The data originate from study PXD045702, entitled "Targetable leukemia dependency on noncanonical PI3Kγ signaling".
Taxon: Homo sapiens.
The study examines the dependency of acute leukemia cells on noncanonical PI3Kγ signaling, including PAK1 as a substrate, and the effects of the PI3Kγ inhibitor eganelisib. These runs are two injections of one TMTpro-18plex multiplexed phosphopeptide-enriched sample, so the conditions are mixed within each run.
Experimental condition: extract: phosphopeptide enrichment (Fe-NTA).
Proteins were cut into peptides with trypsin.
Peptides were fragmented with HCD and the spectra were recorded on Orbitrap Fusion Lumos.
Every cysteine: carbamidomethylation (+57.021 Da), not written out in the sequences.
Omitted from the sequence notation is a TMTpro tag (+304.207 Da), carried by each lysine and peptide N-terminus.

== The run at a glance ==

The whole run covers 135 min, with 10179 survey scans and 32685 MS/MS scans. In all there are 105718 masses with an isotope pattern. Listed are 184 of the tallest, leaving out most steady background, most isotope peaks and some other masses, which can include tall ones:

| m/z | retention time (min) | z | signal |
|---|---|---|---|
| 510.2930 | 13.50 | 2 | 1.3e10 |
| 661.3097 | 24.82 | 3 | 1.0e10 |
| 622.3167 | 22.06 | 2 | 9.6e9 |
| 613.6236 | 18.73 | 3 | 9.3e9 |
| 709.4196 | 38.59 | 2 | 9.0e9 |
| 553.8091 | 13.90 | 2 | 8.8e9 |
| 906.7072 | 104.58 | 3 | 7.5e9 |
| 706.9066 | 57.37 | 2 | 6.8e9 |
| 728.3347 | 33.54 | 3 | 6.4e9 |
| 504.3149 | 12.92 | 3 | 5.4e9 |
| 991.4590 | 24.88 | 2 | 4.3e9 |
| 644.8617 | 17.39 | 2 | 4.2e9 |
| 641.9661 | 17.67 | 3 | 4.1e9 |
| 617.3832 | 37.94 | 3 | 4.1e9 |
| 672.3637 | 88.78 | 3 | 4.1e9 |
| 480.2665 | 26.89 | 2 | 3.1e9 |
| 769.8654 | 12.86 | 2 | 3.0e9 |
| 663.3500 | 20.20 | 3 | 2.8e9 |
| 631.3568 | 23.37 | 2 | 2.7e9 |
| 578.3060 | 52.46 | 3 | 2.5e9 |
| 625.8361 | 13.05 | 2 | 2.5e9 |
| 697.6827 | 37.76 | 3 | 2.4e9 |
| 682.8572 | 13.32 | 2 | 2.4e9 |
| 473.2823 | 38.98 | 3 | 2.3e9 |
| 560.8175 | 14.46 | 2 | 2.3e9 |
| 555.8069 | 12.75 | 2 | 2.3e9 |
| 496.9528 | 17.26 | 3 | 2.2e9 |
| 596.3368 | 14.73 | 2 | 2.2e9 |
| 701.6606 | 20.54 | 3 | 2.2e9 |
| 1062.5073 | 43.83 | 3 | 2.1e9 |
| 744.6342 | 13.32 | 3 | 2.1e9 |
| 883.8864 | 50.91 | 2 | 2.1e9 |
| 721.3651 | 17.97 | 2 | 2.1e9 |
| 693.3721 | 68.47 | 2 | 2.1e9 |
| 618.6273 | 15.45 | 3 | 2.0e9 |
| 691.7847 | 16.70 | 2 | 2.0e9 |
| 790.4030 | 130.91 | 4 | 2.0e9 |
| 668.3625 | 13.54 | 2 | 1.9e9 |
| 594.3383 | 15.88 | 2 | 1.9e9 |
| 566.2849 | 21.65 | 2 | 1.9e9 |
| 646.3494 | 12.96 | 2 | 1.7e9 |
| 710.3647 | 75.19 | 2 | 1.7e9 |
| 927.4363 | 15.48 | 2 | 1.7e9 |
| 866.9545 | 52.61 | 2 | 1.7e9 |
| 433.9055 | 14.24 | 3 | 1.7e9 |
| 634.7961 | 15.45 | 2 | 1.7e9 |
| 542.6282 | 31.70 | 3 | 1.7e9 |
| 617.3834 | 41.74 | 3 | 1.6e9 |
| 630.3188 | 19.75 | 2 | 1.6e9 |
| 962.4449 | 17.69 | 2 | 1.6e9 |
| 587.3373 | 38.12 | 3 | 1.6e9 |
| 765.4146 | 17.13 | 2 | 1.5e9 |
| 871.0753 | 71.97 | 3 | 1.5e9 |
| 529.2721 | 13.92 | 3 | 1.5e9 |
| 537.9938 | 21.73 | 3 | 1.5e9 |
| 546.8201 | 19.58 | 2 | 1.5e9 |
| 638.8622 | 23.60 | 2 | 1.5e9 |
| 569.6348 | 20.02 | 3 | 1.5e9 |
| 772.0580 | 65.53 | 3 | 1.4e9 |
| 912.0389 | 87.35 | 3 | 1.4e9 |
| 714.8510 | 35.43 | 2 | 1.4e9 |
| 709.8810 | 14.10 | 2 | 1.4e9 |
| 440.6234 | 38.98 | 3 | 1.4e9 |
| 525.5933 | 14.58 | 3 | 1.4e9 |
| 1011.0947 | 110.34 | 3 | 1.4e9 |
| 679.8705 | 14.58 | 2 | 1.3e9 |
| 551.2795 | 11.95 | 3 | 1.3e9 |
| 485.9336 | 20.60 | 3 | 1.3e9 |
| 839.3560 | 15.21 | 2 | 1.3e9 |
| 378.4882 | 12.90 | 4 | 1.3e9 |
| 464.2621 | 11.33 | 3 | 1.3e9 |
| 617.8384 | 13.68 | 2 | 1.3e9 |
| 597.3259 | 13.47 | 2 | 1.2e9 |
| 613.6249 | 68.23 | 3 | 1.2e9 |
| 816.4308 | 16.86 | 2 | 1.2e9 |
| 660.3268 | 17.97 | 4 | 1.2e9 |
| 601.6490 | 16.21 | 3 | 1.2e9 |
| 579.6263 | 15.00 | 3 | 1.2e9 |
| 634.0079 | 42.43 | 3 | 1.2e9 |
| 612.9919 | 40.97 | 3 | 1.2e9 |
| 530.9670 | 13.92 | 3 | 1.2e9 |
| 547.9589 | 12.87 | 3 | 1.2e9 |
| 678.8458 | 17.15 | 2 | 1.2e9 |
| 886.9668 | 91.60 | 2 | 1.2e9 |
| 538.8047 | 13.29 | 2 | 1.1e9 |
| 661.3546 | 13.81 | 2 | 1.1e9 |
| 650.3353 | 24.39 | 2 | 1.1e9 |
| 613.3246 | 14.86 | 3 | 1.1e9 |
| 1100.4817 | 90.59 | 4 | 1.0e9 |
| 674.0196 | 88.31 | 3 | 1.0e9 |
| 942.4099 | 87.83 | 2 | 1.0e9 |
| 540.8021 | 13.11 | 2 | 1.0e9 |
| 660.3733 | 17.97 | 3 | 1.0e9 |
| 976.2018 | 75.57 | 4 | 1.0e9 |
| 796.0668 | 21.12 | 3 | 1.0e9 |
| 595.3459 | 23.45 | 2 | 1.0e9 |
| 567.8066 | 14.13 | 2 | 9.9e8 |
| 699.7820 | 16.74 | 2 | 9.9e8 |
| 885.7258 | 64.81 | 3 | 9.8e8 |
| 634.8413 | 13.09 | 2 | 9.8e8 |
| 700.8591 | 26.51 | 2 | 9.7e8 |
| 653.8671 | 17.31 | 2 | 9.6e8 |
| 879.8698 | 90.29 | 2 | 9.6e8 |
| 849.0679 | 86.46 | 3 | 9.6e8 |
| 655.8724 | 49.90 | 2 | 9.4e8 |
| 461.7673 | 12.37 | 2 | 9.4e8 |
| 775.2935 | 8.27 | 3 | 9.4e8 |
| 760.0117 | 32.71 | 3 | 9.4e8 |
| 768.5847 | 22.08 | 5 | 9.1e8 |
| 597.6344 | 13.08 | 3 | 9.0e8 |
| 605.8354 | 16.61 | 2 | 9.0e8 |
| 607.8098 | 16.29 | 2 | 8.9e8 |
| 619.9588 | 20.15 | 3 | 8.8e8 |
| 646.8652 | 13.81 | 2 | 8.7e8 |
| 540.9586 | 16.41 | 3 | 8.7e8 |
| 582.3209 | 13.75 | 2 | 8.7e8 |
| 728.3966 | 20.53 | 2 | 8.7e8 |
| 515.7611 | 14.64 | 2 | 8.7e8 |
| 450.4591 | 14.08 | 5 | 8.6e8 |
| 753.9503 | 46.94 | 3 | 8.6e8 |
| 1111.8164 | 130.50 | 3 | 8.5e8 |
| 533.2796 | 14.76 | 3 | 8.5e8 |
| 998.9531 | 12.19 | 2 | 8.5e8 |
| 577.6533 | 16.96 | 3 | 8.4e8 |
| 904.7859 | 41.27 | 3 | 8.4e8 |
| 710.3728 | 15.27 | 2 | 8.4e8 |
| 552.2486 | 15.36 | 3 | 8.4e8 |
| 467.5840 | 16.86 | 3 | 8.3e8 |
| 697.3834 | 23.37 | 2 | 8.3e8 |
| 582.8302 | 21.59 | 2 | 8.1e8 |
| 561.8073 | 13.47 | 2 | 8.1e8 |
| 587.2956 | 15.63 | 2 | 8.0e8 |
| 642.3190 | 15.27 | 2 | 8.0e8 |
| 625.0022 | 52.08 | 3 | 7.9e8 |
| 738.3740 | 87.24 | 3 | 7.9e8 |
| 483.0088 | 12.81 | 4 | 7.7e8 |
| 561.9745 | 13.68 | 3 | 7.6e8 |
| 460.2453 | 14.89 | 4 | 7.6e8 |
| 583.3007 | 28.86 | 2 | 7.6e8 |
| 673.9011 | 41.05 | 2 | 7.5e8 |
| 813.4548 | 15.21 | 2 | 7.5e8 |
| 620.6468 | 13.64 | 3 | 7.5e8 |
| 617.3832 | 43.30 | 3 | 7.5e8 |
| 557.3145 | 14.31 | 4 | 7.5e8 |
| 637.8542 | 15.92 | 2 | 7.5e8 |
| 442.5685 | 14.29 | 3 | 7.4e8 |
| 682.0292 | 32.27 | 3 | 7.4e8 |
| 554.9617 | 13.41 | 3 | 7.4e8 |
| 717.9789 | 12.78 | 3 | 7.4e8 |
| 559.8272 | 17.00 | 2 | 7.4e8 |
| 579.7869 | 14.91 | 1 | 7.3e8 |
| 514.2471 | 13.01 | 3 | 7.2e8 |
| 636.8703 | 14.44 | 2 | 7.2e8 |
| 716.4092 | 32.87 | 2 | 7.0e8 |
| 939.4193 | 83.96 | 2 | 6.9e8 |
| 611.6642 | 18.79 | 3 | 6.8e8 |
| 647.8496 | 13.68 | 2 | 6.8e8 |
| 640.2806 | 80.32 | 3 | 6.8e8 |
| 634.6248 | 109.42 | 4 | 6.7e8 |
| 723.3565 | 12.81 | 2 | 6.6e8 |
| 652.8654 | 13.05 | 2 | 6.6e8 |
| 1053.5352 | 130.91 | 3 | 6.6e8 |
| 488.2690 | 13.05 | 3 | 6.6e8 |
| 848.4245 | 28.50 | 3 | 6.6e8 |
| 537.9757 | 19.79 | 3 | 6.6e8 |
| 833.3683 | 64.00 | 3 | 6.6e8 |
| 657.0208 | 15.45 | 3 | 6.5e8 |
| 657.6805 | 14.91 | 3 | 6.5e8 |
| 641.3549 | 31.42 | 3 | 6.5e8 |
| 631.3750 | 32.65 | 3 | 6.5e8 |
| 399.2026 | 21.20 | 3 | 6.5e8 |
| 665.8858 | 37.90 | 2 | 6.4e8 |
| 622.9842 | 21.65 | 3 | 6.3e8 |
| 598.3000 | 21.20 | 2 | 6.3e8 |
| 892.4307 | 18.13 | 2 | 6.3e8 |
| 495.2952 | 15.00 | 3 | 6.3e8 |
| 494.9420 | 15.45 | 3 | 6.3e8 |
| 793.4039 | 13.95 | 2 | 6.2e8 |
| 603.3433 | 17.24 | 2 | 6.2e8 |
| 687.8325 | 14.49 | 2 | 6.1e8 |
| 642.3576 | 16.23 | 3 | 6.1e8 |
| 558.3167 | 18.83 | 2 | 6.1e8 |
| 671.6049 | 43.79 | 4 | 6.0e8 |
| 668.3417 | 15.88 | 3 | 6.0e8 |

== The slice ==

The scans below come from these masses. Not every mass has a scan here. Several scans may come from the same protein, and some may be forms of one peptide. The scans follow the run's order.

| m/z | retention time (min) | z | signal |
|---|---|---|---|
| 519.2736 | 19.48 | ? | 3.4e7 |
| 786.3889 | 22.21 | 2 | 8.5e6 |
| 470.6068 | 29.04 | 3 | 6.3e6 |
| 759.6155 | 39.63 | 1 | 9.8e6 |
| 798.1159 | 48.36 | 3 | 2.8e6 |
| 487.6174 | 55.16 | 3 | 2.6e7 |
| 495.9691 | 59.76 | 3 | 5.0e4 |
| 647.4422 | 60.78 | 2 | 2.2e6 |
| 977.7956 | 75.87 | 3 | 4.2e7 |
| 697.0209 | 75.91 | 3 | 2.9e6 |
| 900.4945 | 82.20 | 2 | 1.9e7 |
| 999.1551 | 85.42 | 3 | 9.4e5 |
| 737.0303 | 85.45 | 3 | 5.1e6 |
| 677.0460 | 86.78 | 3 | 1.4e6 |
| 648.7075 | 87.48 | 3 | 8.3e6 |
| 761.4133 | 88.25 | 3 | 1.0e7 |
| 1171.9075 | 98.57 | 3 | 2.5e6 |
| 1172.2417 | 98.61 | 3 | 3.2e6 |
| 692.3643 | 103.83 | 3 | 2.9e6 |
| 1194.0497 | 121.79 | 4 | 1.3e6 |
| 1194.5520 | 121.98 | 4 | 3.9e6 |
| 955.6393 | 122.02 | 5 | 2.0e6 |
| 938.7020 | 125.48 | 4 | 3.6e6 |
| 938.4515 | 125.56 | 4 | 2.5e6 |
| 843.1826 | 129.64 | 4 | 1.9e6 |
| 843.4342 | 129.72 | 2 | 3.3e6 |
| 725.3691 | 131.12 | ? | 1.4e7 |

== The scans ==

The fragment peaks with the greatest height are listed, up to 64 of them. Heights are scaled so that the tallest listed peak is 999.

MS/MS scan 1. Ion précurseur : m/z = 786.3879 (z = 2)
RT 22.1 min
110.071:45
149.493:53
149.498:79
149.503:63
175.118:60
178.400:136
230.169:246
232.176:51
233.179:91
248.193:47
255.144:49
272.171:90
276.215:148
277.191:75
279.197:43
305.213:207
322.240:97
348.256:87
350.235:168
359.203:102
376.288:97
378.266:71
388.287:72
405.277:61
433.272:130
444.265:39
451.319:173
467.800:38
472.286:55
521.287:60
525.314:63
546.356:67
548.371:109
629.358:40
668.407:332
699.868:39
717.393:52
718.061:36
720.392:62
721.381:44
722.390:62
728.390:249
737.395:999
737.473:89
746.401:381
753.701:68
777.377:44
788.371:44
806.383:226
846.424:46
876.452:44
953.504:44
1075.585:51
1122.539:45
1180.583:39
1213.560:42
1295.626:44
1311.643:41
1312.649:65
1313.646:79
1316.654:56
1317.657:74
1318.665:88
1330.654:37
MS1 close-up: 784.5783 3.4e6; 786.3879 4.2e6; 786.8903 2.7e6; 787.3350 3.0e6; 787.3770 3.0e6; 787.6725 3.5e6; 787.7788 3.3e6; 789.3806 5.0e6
Proposed peptide: TDESS[Phospho]PVLSPR (prob. 0.85); or TDES[Phospho]SPVLSPR (prob. 0.15)
Positional isomers that this scan does not fully resolve.
Marked peaks, assuming the first:
y1 175.118
y2-NH3 255.144
y2 272.171
whole tag 305.213
y3 359.203
a1 378.266
y4 472.286
b2 521.287
y6 668.407
prec-H3PO4++ 737.395
prec-H2O++ 777.377
b5-H3PO4 806.383
y9-H3PO4 953.504
b8 1213.560

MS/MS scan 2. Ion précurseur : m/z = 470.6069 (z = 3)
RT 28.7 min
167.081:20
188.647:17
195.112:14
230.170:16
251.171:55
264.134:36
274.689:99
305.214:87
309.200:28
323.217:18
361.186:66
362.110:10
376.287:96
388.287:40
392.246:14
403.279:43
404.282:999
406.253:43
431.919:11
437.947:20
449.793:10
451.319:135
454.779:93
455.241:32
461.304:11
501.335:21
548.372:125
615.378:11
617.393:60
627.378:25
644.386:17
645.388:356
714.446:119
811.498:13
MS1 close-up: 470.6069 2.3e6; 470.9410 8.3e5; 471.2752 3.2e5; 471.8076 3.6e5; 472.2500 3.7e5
Proposed peptide: VPPPS[Phospho]PK (prob. 0.99)
Marked peaks:
internal PP 195.112
y2++ 274.689
whole tag 305.214
y3-H3PO4++ 309.200
internal PPS[Phospho] 362.110
a1 376.287
b1 404.282
y5-H3PO4++ 406.253
prec-H3PO4+++ 437.947
y1 451.319
y6-H3PO4++ 454.779
y5++ 455.241
b2 501.335
y2 548.372
y3-H3PO4 617.393
y4-H3PO4 714.446
y5-H3PO4 811.498

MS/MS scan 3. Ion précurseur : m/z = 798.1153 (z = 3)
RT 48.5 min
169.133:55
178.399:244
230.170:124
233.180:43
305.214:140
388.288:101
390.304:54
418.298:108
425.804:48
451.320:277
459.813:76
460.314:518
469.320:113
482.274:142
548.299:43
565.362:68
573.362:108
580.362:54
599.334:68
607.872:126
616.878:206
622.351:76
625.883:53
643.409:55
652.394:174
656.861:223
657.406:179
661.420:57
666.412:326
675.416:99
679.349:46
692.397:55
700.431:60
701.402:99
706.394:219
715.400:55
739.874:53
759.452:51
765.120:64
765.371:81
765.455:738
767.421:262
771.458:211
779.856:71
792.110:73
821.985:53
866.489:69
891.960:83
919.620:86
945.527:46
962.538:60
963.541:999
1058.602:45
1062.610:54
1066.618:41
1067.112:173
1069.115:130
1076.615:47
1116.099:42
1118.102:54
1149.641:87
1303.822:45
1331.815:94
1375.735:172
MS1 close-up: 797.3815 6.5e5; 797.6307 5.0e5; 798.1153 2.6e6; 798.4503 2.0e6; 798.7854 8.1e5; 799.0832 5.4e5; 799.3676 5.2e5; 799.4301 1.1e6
Proposed peptide: IKS[Phospho]PESVPVDSNK (prob. 0.99)
Marked peaks:
whole tag 305.214
a1 390.304
b1 418.298
b2++ 425.804
y1 451.320
b3-H3PO4++ 460.314
y6++ 482.274
y2 565.362
b5-H3PO4++ 573.362
b6-H3PO4++ 616.878
b5++ 622.351
y3 652.394
b6-H2O++ 656.861
b7-H3PO4++ 666.412
b7-H2O++ 706.394
b7++ 715.400
prec-H3PO4+++ 765.455
y4 767.421
prec-H2O+++ 792.110
b10-H3PO4++ 821.985
y5 866.489
b3-H3PO4 919.620
y6-H2O 945.527
y6 963.541
y7 1062.610
y8 1149.641
b7-H3PO4 1331.815
y10 1375.735

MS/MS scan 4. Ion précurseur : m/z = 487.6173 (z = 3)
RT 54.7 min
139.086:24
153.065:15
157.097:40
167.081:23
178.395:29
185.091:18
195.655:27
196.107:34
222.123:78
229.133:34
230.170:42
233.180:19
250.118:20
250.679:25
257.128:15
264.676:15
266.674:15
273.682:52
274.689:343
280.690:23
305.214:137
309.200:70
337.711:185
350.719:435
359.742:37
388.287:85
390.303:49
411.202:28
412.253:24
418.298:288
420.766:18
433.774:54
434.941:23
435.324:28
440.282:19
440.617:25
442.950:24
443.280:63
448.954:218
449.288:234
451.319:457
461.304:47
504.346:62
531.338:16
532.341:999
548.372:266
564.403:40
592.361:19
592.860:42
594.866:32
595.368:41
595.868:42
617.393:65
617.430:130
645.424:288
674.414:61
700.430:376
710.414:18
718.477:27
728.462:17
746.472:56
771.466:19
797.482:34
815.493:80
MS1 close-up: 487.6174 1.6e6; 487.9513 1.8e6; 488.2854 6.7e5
Proposed peptide: LNLTS[Phospho]PK (prob. 0.99)
Marked peaks:
y2++ 274.689
whole tag 305.214
y3-H3PO4++ 309.200
a1 390.303
b1 418.298
y1 451.319
a2 504.346
b2 532.341
y2 548.372
y3-H3PO4 617.393
a3 617.430
b3 645.424
a4 718.477
b4-H2O 728.462
b4 746.472
b5-H3PO4 815.493

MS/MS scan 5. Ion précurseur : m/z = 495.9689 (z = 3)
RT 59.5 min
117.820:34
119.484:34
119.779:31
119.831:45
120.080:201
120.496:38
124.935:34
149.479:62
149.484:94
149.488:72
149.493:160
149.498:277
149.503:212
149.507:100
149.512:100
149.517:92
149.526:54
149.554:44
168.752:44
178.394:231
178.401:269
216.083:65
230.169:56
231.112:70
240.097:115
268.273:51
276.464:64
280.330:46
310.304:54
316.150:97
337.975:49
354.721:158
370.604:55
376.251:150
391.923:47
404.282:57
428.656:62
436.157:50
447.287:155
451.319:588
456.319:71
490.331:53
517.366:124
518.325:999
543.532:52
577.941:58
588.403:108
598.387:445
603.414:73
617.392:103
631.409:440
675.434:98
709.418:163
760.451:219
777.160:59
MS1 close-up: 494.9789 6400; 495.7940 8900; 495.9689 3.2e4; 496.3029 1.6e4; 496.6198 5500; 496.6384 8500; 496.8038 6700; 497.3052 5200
Proposed peptide: AAALEQFK (prob. 0.98)
Marked peaks:
F immonium 120.080
b1 376.251
b2 447.287
y1 451.319
a3 490.331
b3 518.325
y2 598.387
a4 603.414
b4 631.409
y3-NH3 709.418
b5 760.451

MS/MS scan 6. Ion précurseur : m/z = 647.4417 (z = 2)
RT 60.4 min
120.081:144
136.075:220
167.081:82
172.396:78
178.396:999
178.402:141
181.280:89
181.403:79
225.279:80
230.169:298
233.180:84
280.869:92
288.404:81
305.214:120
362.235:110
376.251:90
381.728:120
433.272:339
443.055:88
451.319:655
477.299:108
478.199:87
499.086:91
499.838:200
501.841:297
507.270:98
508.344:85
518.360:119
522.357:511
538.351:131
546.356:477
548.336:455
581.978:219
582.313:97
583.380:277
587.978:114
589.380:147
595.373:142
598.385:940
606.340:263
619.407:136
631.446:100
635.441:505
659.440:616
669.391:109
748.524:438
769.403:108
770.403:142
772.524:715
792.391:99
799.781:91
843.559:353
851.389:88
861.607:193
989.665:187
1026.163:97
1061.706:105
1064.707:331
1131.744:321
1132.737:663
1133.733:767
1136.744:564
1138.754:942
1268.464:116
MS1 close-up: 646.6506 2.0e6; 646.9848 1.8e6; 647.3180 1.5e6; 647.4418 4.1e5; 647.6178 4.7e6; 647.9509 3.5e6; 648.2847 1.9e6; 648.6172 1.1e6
Proposed peptide: GAIILAK (prob. 0.99)
Marked peaks:
whole tag 305.214
b1 362.235
b2 433.272
y1 451.319
a3 518.360
y2 522.357
b3 546.356
a4 631.446
y3 635.441
b4 659.440
y4 748.524
b5 772.524
b6 843.559
y5 861.607

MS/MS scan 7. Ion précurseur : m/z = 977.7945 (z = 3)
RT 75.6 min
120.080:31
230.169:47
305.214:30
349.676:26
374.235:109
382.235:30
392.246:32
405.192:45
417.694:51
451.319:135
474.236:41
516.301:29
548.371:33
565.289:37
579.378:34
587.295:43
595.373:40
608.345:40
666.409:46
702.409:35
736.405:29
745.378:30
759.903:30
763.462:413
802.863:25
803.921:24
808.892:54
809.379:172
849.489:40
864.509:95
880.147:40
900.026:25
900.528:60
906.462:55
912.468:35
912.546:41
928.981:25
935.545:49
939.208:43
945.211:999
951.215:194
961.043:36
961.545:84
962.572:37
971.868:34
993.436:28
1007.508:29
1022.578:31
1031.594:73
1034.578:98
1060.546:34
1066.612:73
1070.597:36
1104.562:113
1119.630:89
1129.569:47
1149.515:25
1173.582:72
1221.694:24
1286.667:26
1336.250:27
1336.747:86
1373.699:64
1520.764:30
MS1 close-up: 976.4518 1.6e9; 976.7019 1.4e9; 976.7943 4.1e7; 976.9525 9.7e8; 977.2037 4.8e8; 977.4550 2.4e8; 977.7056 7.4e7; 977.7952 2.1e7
Proposed peptide: S[Phospho]PHQLLS[Phospho]PSSFS[Phospho]PSATPSQK (prob. 0.70); or S[Phospho]PHQLLS[Phospho]PSS[Phospho]FSPSATPSQK (prob. 0.15); or S[Phospho]PHQLLS[Phospho]PS[Phospho]SFSPSATPSQK (prob. 0.10)
Positional isomers that this scan does not fully resolve.
Marked peaks, assuming the first:
F immonium 120.080
whole tag 305.214
y4++ 382.235
b4++ 417.694
y1 451.319
b5++ 474.236
b7-H3PO4++ 565.289
y2 579.378
b3-H3PO4 608.345
y3 666.409
b4-H3PO4 736.405
y4 763.462
y13-H3PO4++ 803.921
b5-H3PO4 849.489
y5 864.509
y6 935.545
b6-H3PO4 962.572
y7 1022.578
b6 1060.546
y8 1119.630
b7-H3PO4 1129.569

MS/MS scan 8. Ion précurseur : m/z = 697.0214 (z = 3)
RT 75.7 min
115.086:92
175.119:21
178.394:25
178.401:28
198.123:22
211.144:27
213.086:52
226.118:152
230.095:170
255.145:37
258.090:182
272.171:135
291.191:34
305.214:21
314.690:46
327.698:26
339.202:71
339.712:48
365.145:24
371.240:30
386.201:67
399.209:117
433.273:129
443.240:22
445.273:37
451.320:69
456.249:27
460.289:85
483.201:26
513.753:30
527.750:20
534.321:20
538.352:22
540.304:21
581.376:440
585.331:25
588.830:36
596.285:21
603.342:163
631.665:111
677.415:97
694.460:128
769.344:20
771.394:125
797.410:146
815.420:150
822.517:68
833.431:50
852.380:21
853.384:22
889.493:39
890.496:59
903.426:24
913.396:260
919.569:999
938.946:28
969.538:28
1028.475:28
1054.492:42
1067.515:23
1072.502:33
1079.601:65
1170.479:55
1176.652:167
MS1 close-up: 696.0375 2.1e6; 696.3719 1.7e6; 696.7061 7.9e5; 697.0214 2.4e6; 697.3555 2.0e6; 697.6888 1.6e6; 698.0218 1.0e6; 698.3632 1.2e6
Proposed peptide: QTS[Phospho]PDPCPQLPLVPR (prob. 0.99)
Marked peaks:
y1 175.119
internal PQ-CO 198.123
internal LP 211.144
internal PD 213.086
internal PQ 226.118
internal PC-CO 230.095
y2-NH3 255.145
internal PC 258.090
y2 272.171
y5++ 291.191
whole tag 305.214
internal PQL 339.202
y3 371.240
b1 433.273
y8++ 460.289
internal PCPQ 483.201
b2 534.321
y9++ 540.304
y5 581.376
y10++ 588.830
internal PCPQL 596.285
b3-H3PO4 603.342
y6 694.460
b5-H3PO4 815.420
y7 822.517
b5 913.396
y8 919.569
b7-H3PO4 1072.502
y9 1079.601
b7 1170.479
y10 1176.652

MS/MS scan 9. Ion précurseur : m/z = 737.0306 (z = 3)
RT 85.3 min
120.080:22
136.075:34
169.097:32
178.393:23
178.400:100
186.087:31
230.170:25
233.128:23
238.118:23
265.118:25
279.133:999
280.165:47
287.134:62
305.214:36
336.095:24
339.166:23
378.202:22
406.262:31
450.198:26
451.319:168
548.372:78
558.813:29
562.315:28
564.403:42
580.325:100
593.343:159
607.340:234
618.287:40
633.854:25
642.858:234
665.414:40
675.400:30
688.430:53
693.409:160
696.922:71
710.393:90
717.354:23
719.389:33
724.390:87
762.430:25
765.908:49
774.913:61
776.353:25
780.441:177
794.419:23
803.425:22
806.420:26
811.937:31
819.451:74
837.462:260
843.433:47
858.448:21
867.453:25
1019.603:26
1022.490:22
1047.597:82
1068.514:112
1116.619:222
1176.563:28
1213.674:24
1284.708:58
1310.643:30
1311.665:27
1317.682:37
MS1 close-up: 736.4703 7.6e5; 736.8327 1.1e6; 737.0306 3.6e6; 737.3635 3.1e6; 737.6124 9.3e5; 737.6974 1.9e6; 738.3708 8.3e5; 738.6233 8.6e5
Proposed peptide: TSSISGPLS[Phospho]PAYTGQVPY (prob. 0.99)
Marked peaks:
Y immonium 136.075
internal PA 169.097
internal GQ 186.087
internal YT 265.118
y2 279.133
internal TGQ 287.134
whole tag 305.214
internal S[Phospho]PA 336.095
y3 378.202
b1 406.262
internal YTGQ 450.198
b3-H2O 562.315
b3 580.325
internal PAYTGQ 618.287
a4 665.414
b4-H2O 675.400
b4 693.409
b5-H2O 762.430
b5 780.441
b6-H2O 819.451
b6 837.462
a8 1019.603
b8 1047.597
b9-H3PO4 1116.619
b10-H3PO4 1213.674
b11-H3PO4 1284.708

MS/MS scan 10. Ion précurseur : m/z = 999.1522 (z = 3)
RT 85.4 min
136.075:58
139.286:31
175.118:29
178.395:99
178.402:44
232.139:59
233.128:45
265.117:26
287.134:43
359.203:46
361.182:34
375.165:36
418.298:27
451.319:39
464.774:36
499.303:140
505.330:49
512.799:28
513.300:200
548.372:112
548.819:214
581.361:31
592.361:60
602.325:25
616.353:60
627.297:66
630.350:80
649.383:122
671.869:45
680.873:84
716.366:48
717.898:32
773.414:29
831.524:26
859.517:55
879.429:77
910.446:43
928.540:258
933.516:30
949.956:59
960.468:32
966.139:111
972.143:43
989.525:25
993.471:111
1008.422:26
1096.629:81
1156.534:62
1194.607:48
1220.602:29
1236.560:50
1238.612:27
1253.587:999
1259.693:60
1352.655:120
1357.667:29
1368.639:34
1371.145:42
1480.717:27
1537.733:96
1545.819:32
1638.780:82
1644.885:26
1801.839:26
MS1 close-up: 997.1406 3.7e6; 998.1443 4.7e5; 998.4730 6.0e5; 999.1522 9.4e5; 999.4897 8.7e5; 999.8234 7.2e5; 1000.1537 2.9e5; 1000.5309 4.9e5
Proposed peptide: SISGPLS[Phospho]PAYTGQVPYNYNQLEGR (prob. 0.99)
Marked peaks:
Y immonium 136.075
y1 175.118
y2 232.139
internal YT 265.117
internal TGQ 287.134
y3 361.182
internal PYN 375.165
b2 505.330
b3 592.361
y5 602.325
y10++ 627.297
b4 649.383
y6 716.366
a6 831.524
b6 859.517
y7 879.429
b7-H3PO4 928.540
y8 993.471
b9-H3PO4 1096.629
y9 1156.534
b9 1194.607
y10-NH3 1236.560
y10 1253.587
b10-H3PO4 1259.693
y11 1352.655
b10 1357.667
y12 1480.717
y13 1537.733
b13-H3PO4 1545.819
y14 1638.780
b14-H3PO4 1644.885
y15 1801.839

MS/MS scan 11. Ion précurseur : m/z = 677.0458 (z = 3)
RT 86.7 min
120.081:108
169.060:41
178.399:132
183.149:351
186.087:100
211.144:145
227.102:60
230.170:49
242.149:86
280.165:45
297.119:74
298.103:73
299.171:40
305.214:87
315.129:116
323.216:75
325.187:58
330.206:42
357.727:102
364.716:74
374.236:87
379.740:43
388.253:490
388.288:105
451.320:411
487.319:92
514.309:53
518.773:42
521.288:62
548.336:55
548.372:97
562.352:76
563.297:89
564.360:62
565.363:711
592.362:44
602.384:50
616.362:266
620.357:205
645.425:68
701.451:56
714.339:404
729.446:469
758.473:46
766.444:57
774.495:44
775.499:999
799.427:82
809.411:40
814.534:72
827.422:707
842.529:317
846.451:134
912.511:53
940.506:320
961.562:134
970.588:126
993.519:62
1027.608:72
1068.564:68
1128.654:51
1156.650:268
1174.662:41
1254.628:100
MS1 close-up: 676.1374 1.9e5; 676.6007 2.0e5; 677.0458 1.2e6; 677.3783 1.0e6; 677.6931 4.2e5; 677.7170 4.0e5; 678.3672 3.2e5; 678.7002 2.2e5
Proposed peptide: S[Phospho]LELIQGEPLNK (prob. 0.99)
Marked peaks:
internal PL-CO 183.149
internal QG 186.087
internal PL 211.144
internal EP 227.102
internal IQ 242.149
internal QGE-H2O 297.119
internal IQG 299.171
whole tag 305.214
internal QGE 315.129
internal PLN 325.187
y4-NH3++ 379.740
y4++ 388.253
y1 451.320
b2-H3PO4 487.319
y2-NH3 548.336
y2 565.363
b3-H3PO4 616.362
b3 714.339
b4-H3PO4 729.446
y4-NH3 758.473
y4 775.499
a4 799.427
b4-H2O 809.411
b4 827.422
b5-H3PO4 842.529
a5 912.511
b5 940.506
y6 961.562
b6-H3PO4 970.588
b7-H3PO4 1027.608
b6 1068.564
b8-H3PO4 1156.650
b8 1254.628

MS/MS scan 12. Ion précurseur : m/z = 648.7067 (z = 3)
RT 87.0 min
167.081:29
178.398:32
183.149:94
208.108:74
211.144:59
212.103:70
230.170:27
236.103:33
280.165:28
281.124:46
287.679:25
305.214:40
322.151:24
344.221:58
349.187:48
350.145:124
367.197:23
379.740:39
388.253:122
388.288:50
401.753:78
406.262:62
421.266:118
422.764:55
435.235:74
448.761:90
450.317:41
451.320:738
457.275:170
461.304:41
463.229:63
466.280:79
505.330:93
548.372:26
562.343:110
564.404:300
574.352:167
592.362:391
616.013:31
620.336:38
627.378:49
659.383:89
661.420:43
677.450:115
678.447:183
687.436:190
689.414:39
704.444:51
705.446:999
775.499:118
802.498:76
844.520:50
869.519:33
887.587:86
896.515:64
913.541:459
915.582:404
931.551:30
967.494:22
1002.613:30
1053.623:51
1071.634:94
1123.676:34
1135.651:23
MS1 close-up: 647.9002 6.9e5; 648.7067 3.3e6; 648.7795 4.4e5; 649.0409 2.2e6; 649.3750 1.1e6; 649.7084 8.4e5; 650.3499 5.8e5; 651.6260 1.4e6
Proposed peptide: TVSLPLSS[Phospho]PNIK (prob. 0.99)
Marked peaks:
internal LP-CO 183.149
internal LP 211.144
internal PN 212.103
whole tag 305.214
y4-NH3++ 379.740
y4++ 388.253
b1 406.262
y5-H3PO4++ 422.764
y1 451.320
y6-H3PO4++ 466.280
b2 505.330
y2 564.404
b3-H2O 574.352
b3 592.362
y8++ 620.336
y3-NH3 661.420
a4 677.450
y3 678.447
b4-H2O 687.436
b4 705.446
y4 775.499
b5 802.498
y5-H3PO4 844.520
a6 887.587
b6 915.582
y6-H3PO4 931.551
b7 1002.613
b8-H3PO4 1071.634

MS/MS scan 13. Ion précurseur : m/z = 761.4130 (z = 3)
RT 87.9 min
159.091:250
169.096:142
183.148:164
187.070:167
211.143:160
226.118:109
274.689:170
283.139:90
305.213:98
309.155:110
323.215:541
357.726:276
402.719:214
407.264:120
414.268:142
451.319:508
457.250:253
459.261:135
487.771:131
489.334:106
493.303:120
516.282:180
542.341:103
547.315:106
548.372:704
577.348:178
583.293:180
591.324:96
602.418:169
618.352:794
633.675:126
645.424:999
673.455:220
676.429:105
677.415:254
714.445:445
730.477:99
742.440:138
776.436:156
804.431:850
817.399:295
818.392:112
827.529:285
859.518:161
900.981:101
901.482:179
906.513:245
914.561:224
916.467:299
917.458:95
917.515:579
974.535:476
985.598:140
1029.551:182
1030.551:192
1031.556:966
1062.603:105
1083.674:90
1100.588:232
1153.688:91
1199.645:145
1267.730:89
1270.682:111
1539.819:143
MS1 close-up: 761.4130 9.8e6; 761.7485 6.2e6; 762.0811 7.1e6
Proposed peptide: GGAGAWLGGPAASLS[Phospho]PPK (prob. 0.99)
Marked peaks:
W immonium 159.091
internal PA 169.096
internal GPA 226.118
y2++ 274.689
internal GGPA 283.139
whole tag 305.213
y3++ 323.215
y4-H3PO4++ 357.726
y5-H3PO4++ 414.268
y1 451.319
y7-H3PO4++ 493.303
b4 547.315
y2 548.372
y9-H3PO4++ 577.348
b5 618.352
y3 645.424
y4-H3PO4 714.445
a6 776.436
b6 804.431
y5-H3PO4 827.529
y6-H3PO4 914.561
b7 917.515
b8 974.535
y7-H3PO4 985.598
b9 1031.556
y9-H3PO4 1153.688
b11 1199.645
y11-H3PO4 1267.730
b12 1270.682
b15-H3PO4 1539.819

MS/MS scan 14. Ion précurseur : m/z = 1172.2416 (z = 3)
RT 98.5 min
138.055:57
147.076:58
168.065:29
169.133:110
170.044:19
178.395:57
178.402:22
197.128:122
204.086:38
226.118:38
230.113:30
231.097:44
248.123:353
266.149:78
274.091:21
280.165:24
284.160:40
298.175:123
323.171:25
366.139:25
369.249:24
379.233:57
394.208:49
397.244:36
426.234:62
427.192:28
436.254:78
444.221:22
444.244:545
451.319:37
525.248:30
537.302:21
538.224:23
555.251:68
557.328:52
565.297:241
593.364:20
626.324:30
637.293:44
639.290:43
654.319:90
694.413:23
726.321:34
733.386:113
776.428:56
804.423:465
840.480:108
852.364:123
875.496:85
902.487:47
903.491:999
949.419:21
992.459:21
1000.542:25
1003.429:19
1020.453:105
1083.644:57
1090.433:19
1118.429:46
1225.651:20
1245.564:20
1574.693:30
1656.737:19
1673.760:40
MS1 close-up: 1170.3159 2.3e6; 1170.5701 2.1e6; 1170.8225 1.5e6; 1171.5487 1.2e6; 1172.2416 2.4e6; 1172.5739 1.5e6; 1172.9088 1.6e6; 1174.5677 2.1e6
Proposed peptide: MEPAAVPPQAMNSGS[Phospho]PAPQSNQVPVSLPVTQ selected as M+1 (prob. 0.55); or MEPAAVPPQAMNSGSPAPQS[Phospho]NQVPVSLPVTQ selected as M+1 (prob. 0.25); or MEPAAVPPQAMNS[Phospho]GSPAPQSNQVPVSLPVTQ selected as M+1 (prob. 0.10)
Positional isomers that this scan does not fully resolve.
Marked peaks, assuming the first:
y1 147.076
internal VP-CO 169.133
internal VP 197.128
internal PQ 226.118
y2-H2O 230.113
y2-NH3 231.097
y2 248.123
internal PAP 266.149
internal SLP-H2O 280.165
internal PVS 284.160
internal SLP 298.175
internal PPQ 323.171
internal PPQA 394.208
internal PVSL 397.244
y4-H2O 426.234
internal PQSN 427.192
b1 436.254
y4 444.244
internal PPQAM 525.248
a2 537.302
internal PQSNQ 555.251
y5 557.328
b2 565.297
internal PVSLPV 593.364
internal PPQAMN 639.290
internal PQSNQV 654.319
b4 733.386
a5 776.428
b5 804.423
y8 840.480
a6 875.496
b6 903.491
b7 1000.542
b9 1225.651

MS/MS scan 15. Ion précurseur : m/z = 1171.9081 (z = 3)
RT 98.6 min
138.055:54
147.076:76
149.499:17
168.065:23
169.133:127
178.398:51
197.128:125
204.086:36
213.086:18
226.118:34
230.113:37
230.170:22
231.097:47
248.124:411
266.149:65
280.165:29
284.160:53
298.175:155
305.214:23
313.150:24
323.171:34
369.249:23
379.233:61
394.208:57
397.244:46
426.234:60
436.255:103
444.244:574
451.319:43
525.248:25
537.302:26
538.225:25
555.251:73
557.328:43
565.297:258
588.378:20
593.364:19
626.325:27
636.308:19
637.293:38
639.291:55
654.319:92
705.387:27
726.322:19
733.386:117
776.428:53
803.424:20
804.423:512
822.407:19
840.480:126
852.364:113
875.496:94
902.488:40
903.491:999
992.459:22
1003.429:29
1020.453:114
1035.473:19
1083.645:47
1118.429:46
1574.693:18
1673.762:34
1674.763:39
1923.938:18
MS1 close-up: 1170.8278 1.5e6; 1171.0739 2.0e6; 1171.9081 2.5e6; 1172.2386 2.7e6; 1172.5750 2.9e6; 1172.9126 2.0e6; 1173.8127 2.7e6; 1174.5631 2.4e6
Proposed peptide: MEPAAVPPQAMNSGS[Phospho]PAPQSNQVPVSLPVTQ (prob. 0.55); or MEPAAVPPQAMNSGSPAPQS[Phospho]NQVPVSLPVTQ (prob. 0.25); or MEPAAVPPQAMNS[Phospho]GSPAPQSNQVPVSLPVTQ (prob. 0.10)
Positional isomers that this scan does not fully resolve.
Marked peaks, assuming the first:
y1 147.076
internal VP-CO 169.133
internal VP 197.128
internal PQ 226.118
y2-H2O 230.113
y2-NH3 231.097
y2 248.124
internal PAP 266.149
internal SLP-H2O 280.165
internal PVS 284.160
internal SLP 298.175
whole tag 305.214
internal PQS 313.150
internal PPQ 323.171
internal PPQA 394.208
internal PVSL 397.244
y4-H2O 426.234
b1 436.255
y4 444.244
internal PPQAM 525.248
a2 537.302
internal PQSNQ 555.251
y5 557.328
b2 565.297
internal PVSLPV 593.364
internal PPQAMN 639.291
internal PQSNQV 654.319
a4 705.387
b4 733.386
a5 776.428
b5 804.423
y8 840.480
a6 875.496
b6 903.491

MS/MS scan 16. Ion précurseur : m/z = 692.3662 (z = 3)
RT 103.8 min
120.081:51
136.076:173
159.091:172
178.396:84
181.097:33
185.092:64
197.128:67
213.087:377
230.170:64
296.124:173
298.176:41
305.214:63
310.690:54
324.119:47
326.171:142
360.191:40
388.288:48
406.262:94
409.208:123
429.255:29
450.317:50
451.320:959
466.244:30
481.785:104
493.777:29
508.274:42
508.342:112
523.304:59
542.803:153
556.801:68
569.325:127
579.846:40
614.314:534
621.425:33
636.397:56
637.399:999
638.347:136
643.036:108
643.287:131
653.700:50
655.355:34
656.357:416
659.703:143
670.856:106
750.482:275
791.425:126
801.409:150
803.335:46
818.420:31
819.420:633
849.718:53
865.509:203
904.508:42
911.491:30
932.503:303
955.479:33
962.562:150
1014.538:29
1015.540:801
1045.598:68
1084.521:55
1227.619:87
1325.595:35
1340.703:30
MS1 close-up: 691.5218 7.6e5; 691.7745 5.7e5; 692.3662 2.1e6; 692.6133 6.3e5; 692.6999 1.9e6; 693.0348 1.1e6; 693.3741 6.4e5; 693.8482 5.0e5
Proposed peptide: TYSYLT[Phospho]PDLWK (prob. 0.99)
Marked peaks:
Y immonium 136.076
W immonium 159.091
internal PD-CO 185.092
internal PD 213.087
whole tag 305.214
y2-NH3++ 310.690
internal PDL 326.171
b1 406.262
y1 451.320
y5++ 481.785
y6-H3PO4++ 523.304
b2 569.325
y7-H3PO4++ 579.846
y2 637.399
b3-H2O 638.347
b3 656.357
prec-H3PO4+++ 659.703
y3 750.482
a4 791.425
b4-H2O 801.409
b4 819.420
y4 865.509
a5 904.508
b5 932.503
y5 962.562
b6-H3PO4 1015.540
y6-H3PO4 1045.598
b8-H3PO4 1227.619
b8 1325.595
b9-H3PO4 1340.703

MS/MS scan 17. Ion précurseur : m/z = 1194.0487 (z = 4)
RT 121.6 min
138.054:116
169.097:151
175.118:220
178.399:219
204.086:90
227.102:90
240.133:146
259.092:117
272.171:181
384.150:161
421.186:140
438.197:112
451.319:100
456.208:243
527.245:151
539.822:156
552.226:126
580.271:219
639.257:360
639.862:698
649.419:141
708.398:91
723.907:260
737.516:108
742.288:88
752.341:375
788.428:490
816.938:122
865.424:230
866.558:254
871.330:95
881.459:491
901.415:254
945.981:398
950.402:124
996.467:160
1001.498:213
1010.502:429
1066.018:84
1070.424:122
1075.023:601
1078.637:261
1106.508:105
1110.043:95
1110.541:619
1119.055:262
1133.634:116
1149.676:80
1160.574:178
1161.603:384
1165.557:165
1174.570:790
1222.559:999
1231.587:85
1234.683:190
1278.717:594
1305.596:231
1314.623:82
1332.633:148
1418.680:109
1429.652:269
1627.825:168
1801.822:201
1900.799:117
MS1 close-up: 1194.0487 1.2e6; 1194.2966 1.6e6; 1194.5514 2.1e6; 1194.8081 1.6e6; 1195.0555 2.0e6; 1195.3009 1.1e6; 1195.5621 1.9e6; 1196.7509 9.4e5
Proposed peptide: KEPDAEPAEGEEEEAQPAATDAPNGDLT[Phospho]PEMILSMMDR (prob. 0.99)
Marked peaks:
internal PA 169.097
y1 175.118
internal EP 227.102
internal PAA 240.133
internal EE 259.092
internal PNGD 384.150
y3 421.186
internal PAATD 456.208
internal PAATDA 527.245
b4++ 539.822
y4 552.226
y5 639.257
b6++ 639.862
b8++ 723.907
b1 737.516
y6 752.341
b9++ 788.428
b10++ 816.938
y7 865.424
b2 866.558
b11++ 881.459
y16-H3PO4++ 901.415
b12++ 945.981
y16++ 950.402
y8 996.467
b13-H2O++ 1001.498
b13++ 1010.502
b14-H2O++ 1066.018
b14++ 1075.023
b4 1078.637
b15++ 1110.541
b5 1149.676
b16-H2O++ 1165.557
b16++ 1174.570
y10 1222.559
b6 1278.717
y11-H3PO4 1305.596
y12-H3PO4 1418.680
y16-H3PO4 1801.822

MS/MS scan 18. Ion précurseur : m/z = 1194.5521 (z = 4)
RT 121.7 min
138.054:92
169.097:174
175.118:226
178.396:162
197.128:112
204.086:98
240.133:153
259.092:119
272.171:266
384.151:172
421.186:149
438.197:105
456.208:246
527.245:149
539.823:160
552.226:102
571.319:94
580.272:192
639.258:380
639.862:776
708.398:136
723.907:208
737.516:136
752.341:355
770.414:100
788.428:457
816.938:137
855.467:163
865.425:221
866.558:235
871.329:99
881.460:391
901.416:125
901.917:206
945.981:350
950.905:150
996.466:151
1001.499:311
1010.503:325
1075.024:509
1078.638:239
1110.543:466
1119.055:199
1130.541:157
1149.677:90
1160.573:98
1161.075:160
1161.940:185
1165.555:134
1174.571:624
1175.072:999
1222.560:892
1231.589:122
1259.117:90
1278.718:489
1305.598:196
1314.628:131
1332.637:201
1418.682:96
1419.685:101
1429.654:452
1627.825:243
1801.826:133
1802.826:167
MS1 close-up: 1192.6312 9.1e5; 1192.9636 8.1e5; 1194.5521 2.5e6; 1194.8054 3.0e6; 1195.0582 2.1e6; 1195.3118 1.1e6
Proposed peptide: KEPDAEPAEGEEEEAQPAATDAPNGDLT[Phospho]PEMILSMMDR selected as M+2 (prob. 0.95)
Marked peaks:
internal PA 169.097
y1 175.118
internal PAA 240.133
internal EE 259.092
internal PNGD 384.151
y3 421.186
internal PAATD 456.208
internal PAATDA 527.245
b4++ 539.823
y4 552.226
y5 639.258
b6++ 639.862
b8++ 723.907
b1 737.516
y6 752.341
b9++ 788.428
b10++ 816.938
y7 865.425
b2 866.558
b11++ 881.460
y16-H3PO4++ 901.416
y16-H3PO4++ iso1 901.917
b12++ 945.981
y8 996.466
b13-H2O++ 1001.499
b13++ 1010.503
b14++ 1075.024
b4 1078.638
b15++ 1110.543
b5 1149.677
b16++ 1174.571
b16++ iso1 1175.072
y10 1222.560
b6 1278.718
y11-H3PO4 1305.598
y12-H3PO4 1418.682
y12-H3PO4 iso1 1419.685
y16-H3PO4 1801.826
y16-H3PO4 iso1 1802.826

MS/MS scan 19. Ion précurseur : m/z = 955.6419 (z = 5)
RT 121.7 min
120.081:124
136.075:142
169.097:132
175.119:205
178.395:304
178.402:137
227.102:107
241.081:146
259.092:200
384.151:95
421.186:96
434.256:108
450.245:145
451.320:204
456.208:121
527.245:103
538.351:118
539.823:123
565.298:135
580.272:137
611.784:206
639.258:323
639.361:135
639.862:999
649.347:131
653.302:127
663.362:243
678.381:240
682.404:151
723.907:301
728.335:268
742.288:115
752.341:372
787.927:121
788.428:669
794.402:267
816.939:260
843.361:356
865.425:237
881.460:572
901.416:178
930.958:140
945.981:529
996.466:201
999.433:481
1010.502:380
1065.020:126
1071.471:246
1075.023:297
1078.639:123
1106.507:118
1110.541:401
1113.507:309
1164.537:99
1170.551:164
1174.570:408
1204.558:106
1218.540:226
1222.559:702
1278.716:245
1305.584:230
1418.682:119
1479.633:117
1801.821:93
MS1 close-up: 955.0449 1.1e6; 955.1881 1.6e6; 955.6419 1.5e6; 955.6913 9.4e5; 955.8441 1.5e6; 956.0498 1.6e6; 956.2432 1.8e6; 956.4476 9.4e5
Proposed peptide: KEPDAEPAEGEEEEAQPAATDAPNGDLT[Phospho]PEMILSMMDR selected as M+1 (prob. 0.99)
Marked peaks:
internal PA 169.097
y1 175.119
internal EP 227.102
internal EE-H2O 241.081
internal EE 259.092
internal PNGD 384.151
y3 421.186
internal PAATD 456.208
internal PAATDA 527.245
b4++ 539.823
y10++ 611.784
y5 639.258
b6++ 639.862
y11-H3PO4++ 653.302
b8++ 723.907
y6 752.341
b9++ 788.428
b10++ 816.939
y7 865.425
b11++ 881.460
y16-H3PO4++ 901.416
b12++ 945.981
y8 996.466
b13++ 1010.502
b14++ 1075.023
b4 1078.639
b15++ 1110.541
y22-H3PO4++ 1164.537
b16++ 1174.570
y10-H2O 1204.558
y10 1222.559
b6 1278.716
y12-H3PO4 1418.682
y16-H3PO4 1801.821

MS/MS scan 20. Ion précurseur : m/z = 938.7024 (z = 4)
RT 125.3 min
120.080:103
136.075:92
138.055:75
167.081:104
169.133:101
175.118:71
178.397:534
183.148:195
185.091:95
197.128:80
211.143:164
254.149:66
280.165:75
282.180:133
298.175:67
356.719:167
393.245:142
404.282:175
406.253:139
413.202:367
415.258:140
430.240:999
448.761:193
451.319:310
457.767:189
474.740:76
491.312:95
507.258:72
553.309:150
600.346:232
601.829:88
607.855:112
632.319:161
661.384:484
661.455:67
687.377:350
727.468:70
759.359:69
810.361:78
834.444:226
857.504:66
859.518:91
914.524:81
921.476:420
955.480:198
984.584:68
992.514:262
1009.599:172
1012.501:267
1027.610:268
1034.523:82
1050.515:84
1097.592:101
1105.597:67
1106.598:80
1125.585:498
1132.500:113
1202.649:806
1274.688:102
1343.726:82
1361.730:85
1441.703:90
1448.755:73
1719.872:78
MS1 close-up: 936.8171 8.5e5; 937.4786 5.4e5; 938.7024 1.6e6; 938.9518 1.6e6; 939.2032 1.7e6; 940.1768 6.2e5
Proposed peptide: VSTS[Phospho]PVGLPSIDPSGSS[Phospho]PSSSSAPLASFSGIPGTR selected as M+1 (prob. 0.30); or VSTS[Phospho]PVGLPS[Phospho]IDPSGSSPSSSSAPLASFSGIPGTR selected as M+1 (prob. 0.05); or VSTS[Phospho]PVGLPSIDPS[Phospho]GSSPSSSSAPLASFSGIPGTR selected as M+1 (prob. 0.05); or VST[Phospho]SPVGLPSIDPSGSS[Phospho]PSSSSAPLASFSGIPGTR selected as M+1 (prob. 0.05)
Positional isomers that this scan does not fully resolve.
Marked peaks, assuming the first:
F immonium 120.080
internal PS-H2O 167.081
internal PV-CO 169.133
y1 175.118
internal LP-CO 183.148
internal PS 185.091
internal PV 197.128
internal LP 211.143
internal PVG 254.149
internal LPS-H2O 280.165
internal APL 282.180
internal LPS 298.175
b1 404.282
internal PSID 413.202
y4 430.240
b2 491.312
y6 600.346
y12++ 601.829
b4-H3PO4 661.384
y7 687.377
b4 759.359
y8 834.444
b6-H3PO4 857.504
b7-H3PO4 914.524
y9 921.476
b6 955.480
y10 992.514
b7 1012.501
b8-H3PO4 1027.610
a8 1097.592
y11 1105.597
y11 iso1 1106.598
b8 1125.585
y12 1202.649

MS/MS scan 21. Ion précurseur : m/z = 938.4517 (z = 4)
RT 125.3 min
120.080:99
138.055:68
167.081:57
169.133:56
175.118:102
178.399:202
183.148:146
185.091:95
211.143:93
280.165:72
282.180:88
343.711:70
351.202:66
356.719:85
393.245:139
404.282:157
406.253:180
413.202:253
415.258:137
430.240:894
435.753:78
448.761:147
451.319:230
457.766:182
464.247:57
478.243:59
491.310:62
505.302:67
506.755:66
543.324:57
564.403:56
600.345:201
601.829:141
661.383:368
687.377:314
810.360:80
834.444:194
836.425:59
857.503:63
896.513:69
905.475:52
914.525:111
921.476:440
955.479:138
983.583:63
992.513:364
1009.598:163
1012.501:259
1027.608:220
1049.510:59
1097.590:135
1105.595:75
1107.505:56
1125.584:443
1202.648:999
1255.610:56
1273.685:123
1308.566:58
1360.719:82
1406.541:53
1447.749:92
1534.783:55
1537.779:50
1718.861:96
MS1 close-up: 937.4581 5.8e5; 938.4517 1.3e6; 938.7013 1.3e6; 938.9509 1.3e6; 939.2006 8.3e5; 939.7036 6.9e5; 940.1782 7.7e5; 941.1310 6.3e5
Proposed peptide: VSTS[Phospho]PVGLPSIDPSGSS[Phospho]PSSSSAPLASFSGIPGTR (prob. 0.55); or VSTS[Phospho]PVGLPSIDPSGS[Phospho]SPSSSSAPLASFSGIPGTR (prob. 0.10); or VSTS[Phospho]PVGLPSIDPS[Phospho]GSSPSSSSAPLASFSGIPGTR (prob. 0.10); or VST[Phospho]SPVGLPSIDPSGSS[Phospho]PSSSSAPLASFSGIPGTR (prob. 0.10)
Positional isomers that this scan does not fully resolve.
Marked peaks, assuming the first:
F immonium 120.080
internal PS-H2O 167.081
y1 175.118
internal LP-CO 183.148
internal PS 185.091
internal LP 211.143
internal APL 282.180
b1 404.282
internal PSID 413.202
y4 430.240
b2 491.310
y5 543.324
y6 600.345
y12++ 601.829
b4-H3PO4 661.383
y7 687.377
y8 834.444
b6-H3PO4 857.503
b7-H3PO4 914.525
y9 921.476
b6 955.479
y10 992.513
b7 1012.501
b8-H3PO4 1027.608
a8 1097.590
y11 1105.595
y23++ 1107.505
b8 1125.584
y12 1202.648
y13 1273.685
y14 1360.719
y15 1447.749
y16 1534.783
b12 1537.779
y18 1718.861

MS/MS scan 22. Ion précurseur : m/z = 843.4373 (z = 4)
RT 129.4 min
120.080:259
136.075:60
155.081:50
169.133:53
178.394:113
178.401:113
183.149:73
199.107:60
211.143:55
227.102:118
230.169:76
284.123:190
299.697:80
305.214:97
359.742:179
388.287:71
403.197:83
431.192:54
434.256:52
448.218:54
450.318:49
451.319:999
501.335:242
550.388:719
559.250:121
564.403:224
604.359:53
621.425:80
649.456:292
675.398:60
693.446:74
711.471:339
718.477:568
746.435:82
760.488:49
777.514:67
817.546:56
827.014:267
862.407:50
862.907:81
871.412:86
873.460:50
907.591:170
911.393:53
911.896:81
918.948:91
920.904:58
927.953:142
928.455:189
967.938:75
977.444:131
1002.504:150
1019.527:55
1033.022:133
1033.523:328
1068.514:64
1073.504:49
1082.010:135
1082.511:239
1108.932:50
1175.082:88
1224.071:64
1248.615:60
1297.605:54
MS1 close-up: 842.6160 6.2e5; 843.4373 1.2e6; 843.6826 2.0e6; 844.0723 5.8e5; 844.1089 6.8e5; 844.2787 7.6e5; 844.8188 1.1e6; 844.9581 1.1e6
Proposed peptide: EGLAES[Phospho]EPMICHTLPLPEGFQVVK selected as M+1 (prob. 0.80); or EGLAESEPMICHT[Phospho]LPLPEGFQVVK selected as M+1 (prob. 0.20)
Positional isomers that this scan does not fully resolve.
Marked peaks, assuming the first:
F immonium 120.080
internal PEG 284.123
whole tag 305.214
internal PEGF 431.192
b1 434.256
y1 451.319
y2 550.388
internal PEGFQ 559.250
b3 604.359
y3 649.456
b4 675.398
y4-NH3 760.488
y4 777.514
b13-H3PO4++ 871.412
b6-H3PO4 873.460
b13-H2O++ 911.393
b13-H2O++ iso1 911.896
b14-H3PO4++ 927.953
b14-H3PO4++ iso1 928.455
b14-H2O++ 967.938
b7-H3PO4 1002.504
b16-H3PO4++ 1033.022
b16-H3PO4++ iso1 1033.523
b16++ 1082.010
b16++ iso1 1082.511

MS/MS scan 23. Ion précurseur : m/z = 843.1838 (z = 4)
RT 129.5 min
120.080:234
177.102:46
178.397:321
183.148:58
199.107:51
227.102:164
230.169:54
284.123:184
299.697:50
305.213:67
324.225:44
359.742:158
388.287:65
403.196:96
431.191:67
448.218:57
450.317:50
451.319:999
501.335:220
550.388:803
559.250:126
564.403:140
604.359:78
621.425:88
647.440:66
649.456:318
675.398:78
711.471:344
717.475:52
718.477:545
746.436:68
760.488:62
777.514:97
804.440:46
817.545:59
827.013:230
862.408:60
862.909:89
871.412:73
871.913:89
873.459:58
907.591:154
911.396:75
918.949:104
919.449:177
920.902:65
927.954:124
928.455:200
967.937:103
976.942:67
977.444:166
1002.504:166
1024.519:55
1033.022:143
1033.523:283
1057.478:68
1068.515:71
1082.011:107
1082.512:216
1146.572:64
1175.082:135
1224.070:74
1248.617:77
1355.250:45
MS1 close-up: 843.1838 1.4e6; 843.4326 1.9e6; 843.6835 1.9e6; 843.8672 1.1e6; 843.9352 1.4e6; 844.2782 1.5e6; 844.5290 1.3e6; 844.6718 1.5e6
Proposed peptide: EGLAES[Phospho]EPMICHTLPLPEGFQVVK (prob. 0.80); or EGLAESEPMICHT[Phospho]LPLPEGFQVVK (prob. 0.20)
Positional isomers that this scan does not fully resolve.
Marked peaks, assuming the first:
F immonium 120.080
internal PEG 284.123
whole tag 305.213
internal LPL 324.225
internal PEGF 431.191
y1 451.319
y2 550.388
internal PEGFQ 559.250
b3 604.359
y3 649.456
b4 675.398
y4-NH3 760.488
y4 777.514
b5 804.440
b13-H3PO4++ 871.412
b13-H3PO4++ iso1 871.913
b6-H3PO4 873.459
b13-H2O++ 911.396
b14-H3PO4++ 927.954
b14-H3PO4++ iso1 928.455
b14-H2O++ 967.937
b14++ 976.942
b7-H3PO4 1002.504
b16-H3PO4++ 1033.022
b16-H3PO4++ iso1 1033.523
b16++ 1082.011
b16++ iso1 1082.512

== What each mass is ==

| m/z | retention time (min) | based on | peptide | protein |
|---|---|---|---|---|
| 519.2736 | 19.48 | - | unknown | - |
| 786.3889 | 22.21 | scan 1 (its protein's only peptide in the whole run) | TDESS[Phospho]PVLSPR (site uncertain) | POC5 (rests on one peptide) |
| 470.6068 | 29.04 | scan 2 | VPPPS[Phospho]PK | ATAD5 |
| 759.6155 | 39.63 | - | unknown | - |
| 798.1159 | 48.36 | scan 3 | IKS[Phospho]PESVPVDSNK | ATAD5 |
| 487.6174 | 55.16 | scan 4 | LNLTS[Phospho]PK | ANKHD1 |
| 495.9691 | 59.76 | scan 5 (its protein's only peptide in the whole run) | AAALEQFK | NNT (rests on one peptide) |
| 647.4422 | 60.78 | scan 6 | GAIILAK | RPS2 |
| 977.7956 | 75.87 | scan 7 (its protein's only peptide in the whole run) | S[Phospho]PHQLLS[Phospho]PSSFS[Phospho]PSATPSQK (site uncertain) | POLA2 (rests on one peptide) |
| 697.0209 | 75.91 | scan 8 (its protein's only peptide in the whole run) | QTS[Phospho]PDPCPQLPLVPR | ZC3H12A (rests on one peptide) |
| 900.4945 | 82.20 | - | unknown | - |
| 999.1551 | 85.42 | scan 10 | SISGPLS[Phospho]PAYTGQVPYNYNQLEGR | SPTBN1 |
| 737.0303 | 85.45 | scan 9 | TSSISGPLS[Phospho]PAYTGQVPY | SPTBN1 |
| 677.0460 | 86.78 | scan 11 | S[Phospho]LELIQGEPLNK | ANKHD1 |
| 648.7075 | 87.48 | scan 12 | TVSLPLSS[Phospho]PNIK | ANKHD1 |
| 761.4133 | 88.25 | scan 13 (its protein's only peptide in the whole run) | GGAGAWLGGPAASLS[Phospho]PPK | SNAPC4 (rests on one peptide) |
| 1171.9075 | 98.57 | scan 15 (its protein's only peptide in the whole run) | MEPAAVPPQAMNSGS[Phospho]PAPQSNQVPVSLPVTQ (site uncertain) | MED23 (rests on one peptide) |
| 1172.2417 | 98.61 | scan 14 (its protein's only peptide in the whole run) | MEPAAVPPQAMNSGS[Phospho]PAPQSNQVPVSLPVTQ selected as M+1 (site uncertain) | MED23 (rests on one peptide) |
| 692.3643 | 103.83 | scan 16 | TYSYLT[Phospho]PDLWK | RPS2 |
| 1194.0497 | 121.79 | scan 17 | KEPDAEPAEGEEEEAQPAATDAPNGDLT[Phospho]PEMILSMMDR | CTCF |
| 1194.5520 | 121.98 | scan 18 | KEPDAEPAEGEEEEAQPAATDAPNGDLT[Phospho]PEMILSMMDR selected as M+2 | CTCF |
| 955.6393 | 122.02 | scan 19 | KEPDAEPAEGEEEEAQPAATDAPNGDLT[Phospho]PEMILSMMDR selected as M+1 | CTCF |
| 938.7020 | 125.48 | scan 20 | VSTS[Phospho]PVGLPSIDPSGSS[Phospho]PSSSSAPLASFSGIPGTR selected as M+1 (only a guess) | ANKHD1, if the peptide is right |
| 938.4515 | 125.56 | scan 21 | VSTS[Phospho]PVGLPSIDPSGSS[Phospho]PSSSSAPLASFSGIPGTR (site uncertain) | ANKHD1 |
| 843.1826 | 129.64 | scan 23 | EGLAES[Phospho]EPMICHTLPLPEGFQVVK (site uncertain) | CTCF |
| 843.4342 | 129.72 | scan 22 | EGLAES[Phospho]EPMICHTLPLPEGFQVVK selected as M+1 (site uncertain) | CTCF |
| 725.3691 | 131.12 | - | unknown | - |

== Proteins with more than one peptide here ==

- Scans 2 and 3: 2 peptides of ATPase family AAA domain-containing protein 5 (ATAD5, Q96QE3). These scans cover residues 84-96 and 1218-1224 of its 1844 residues.
- Scans 4, 11, 12 and 21: 4 peptides of Ankyrin repeat and KH domain-containing protein 1 (ANKHD1, Q8IWZ3). These scans cover residues 803-814, 1663-1681 and 2278-2312 of its 2542 residues. Scan 20 may belong here too.
- Scans 6 and 16: 2 peptides of Small ribosomal subunit protein uS5 (RPS2, P15880). These scans cover residues 153-159 and 247-257 of its 293 residues.
- Scans 9 and 10: 2 peptides of Isoform 2 of Spectrin beta chain, non-erythrocytic 1 (SPTBN1, Q01082-3). These scans cover residues 6-31 of its 2155 residues.
- Scans 17, 18, 19, 22 and 23: 2 peptides of Transcriptional repressor CTCF (CTCF, P49711). These scans cover residues 145-168 and 690-727 of its 727 residues.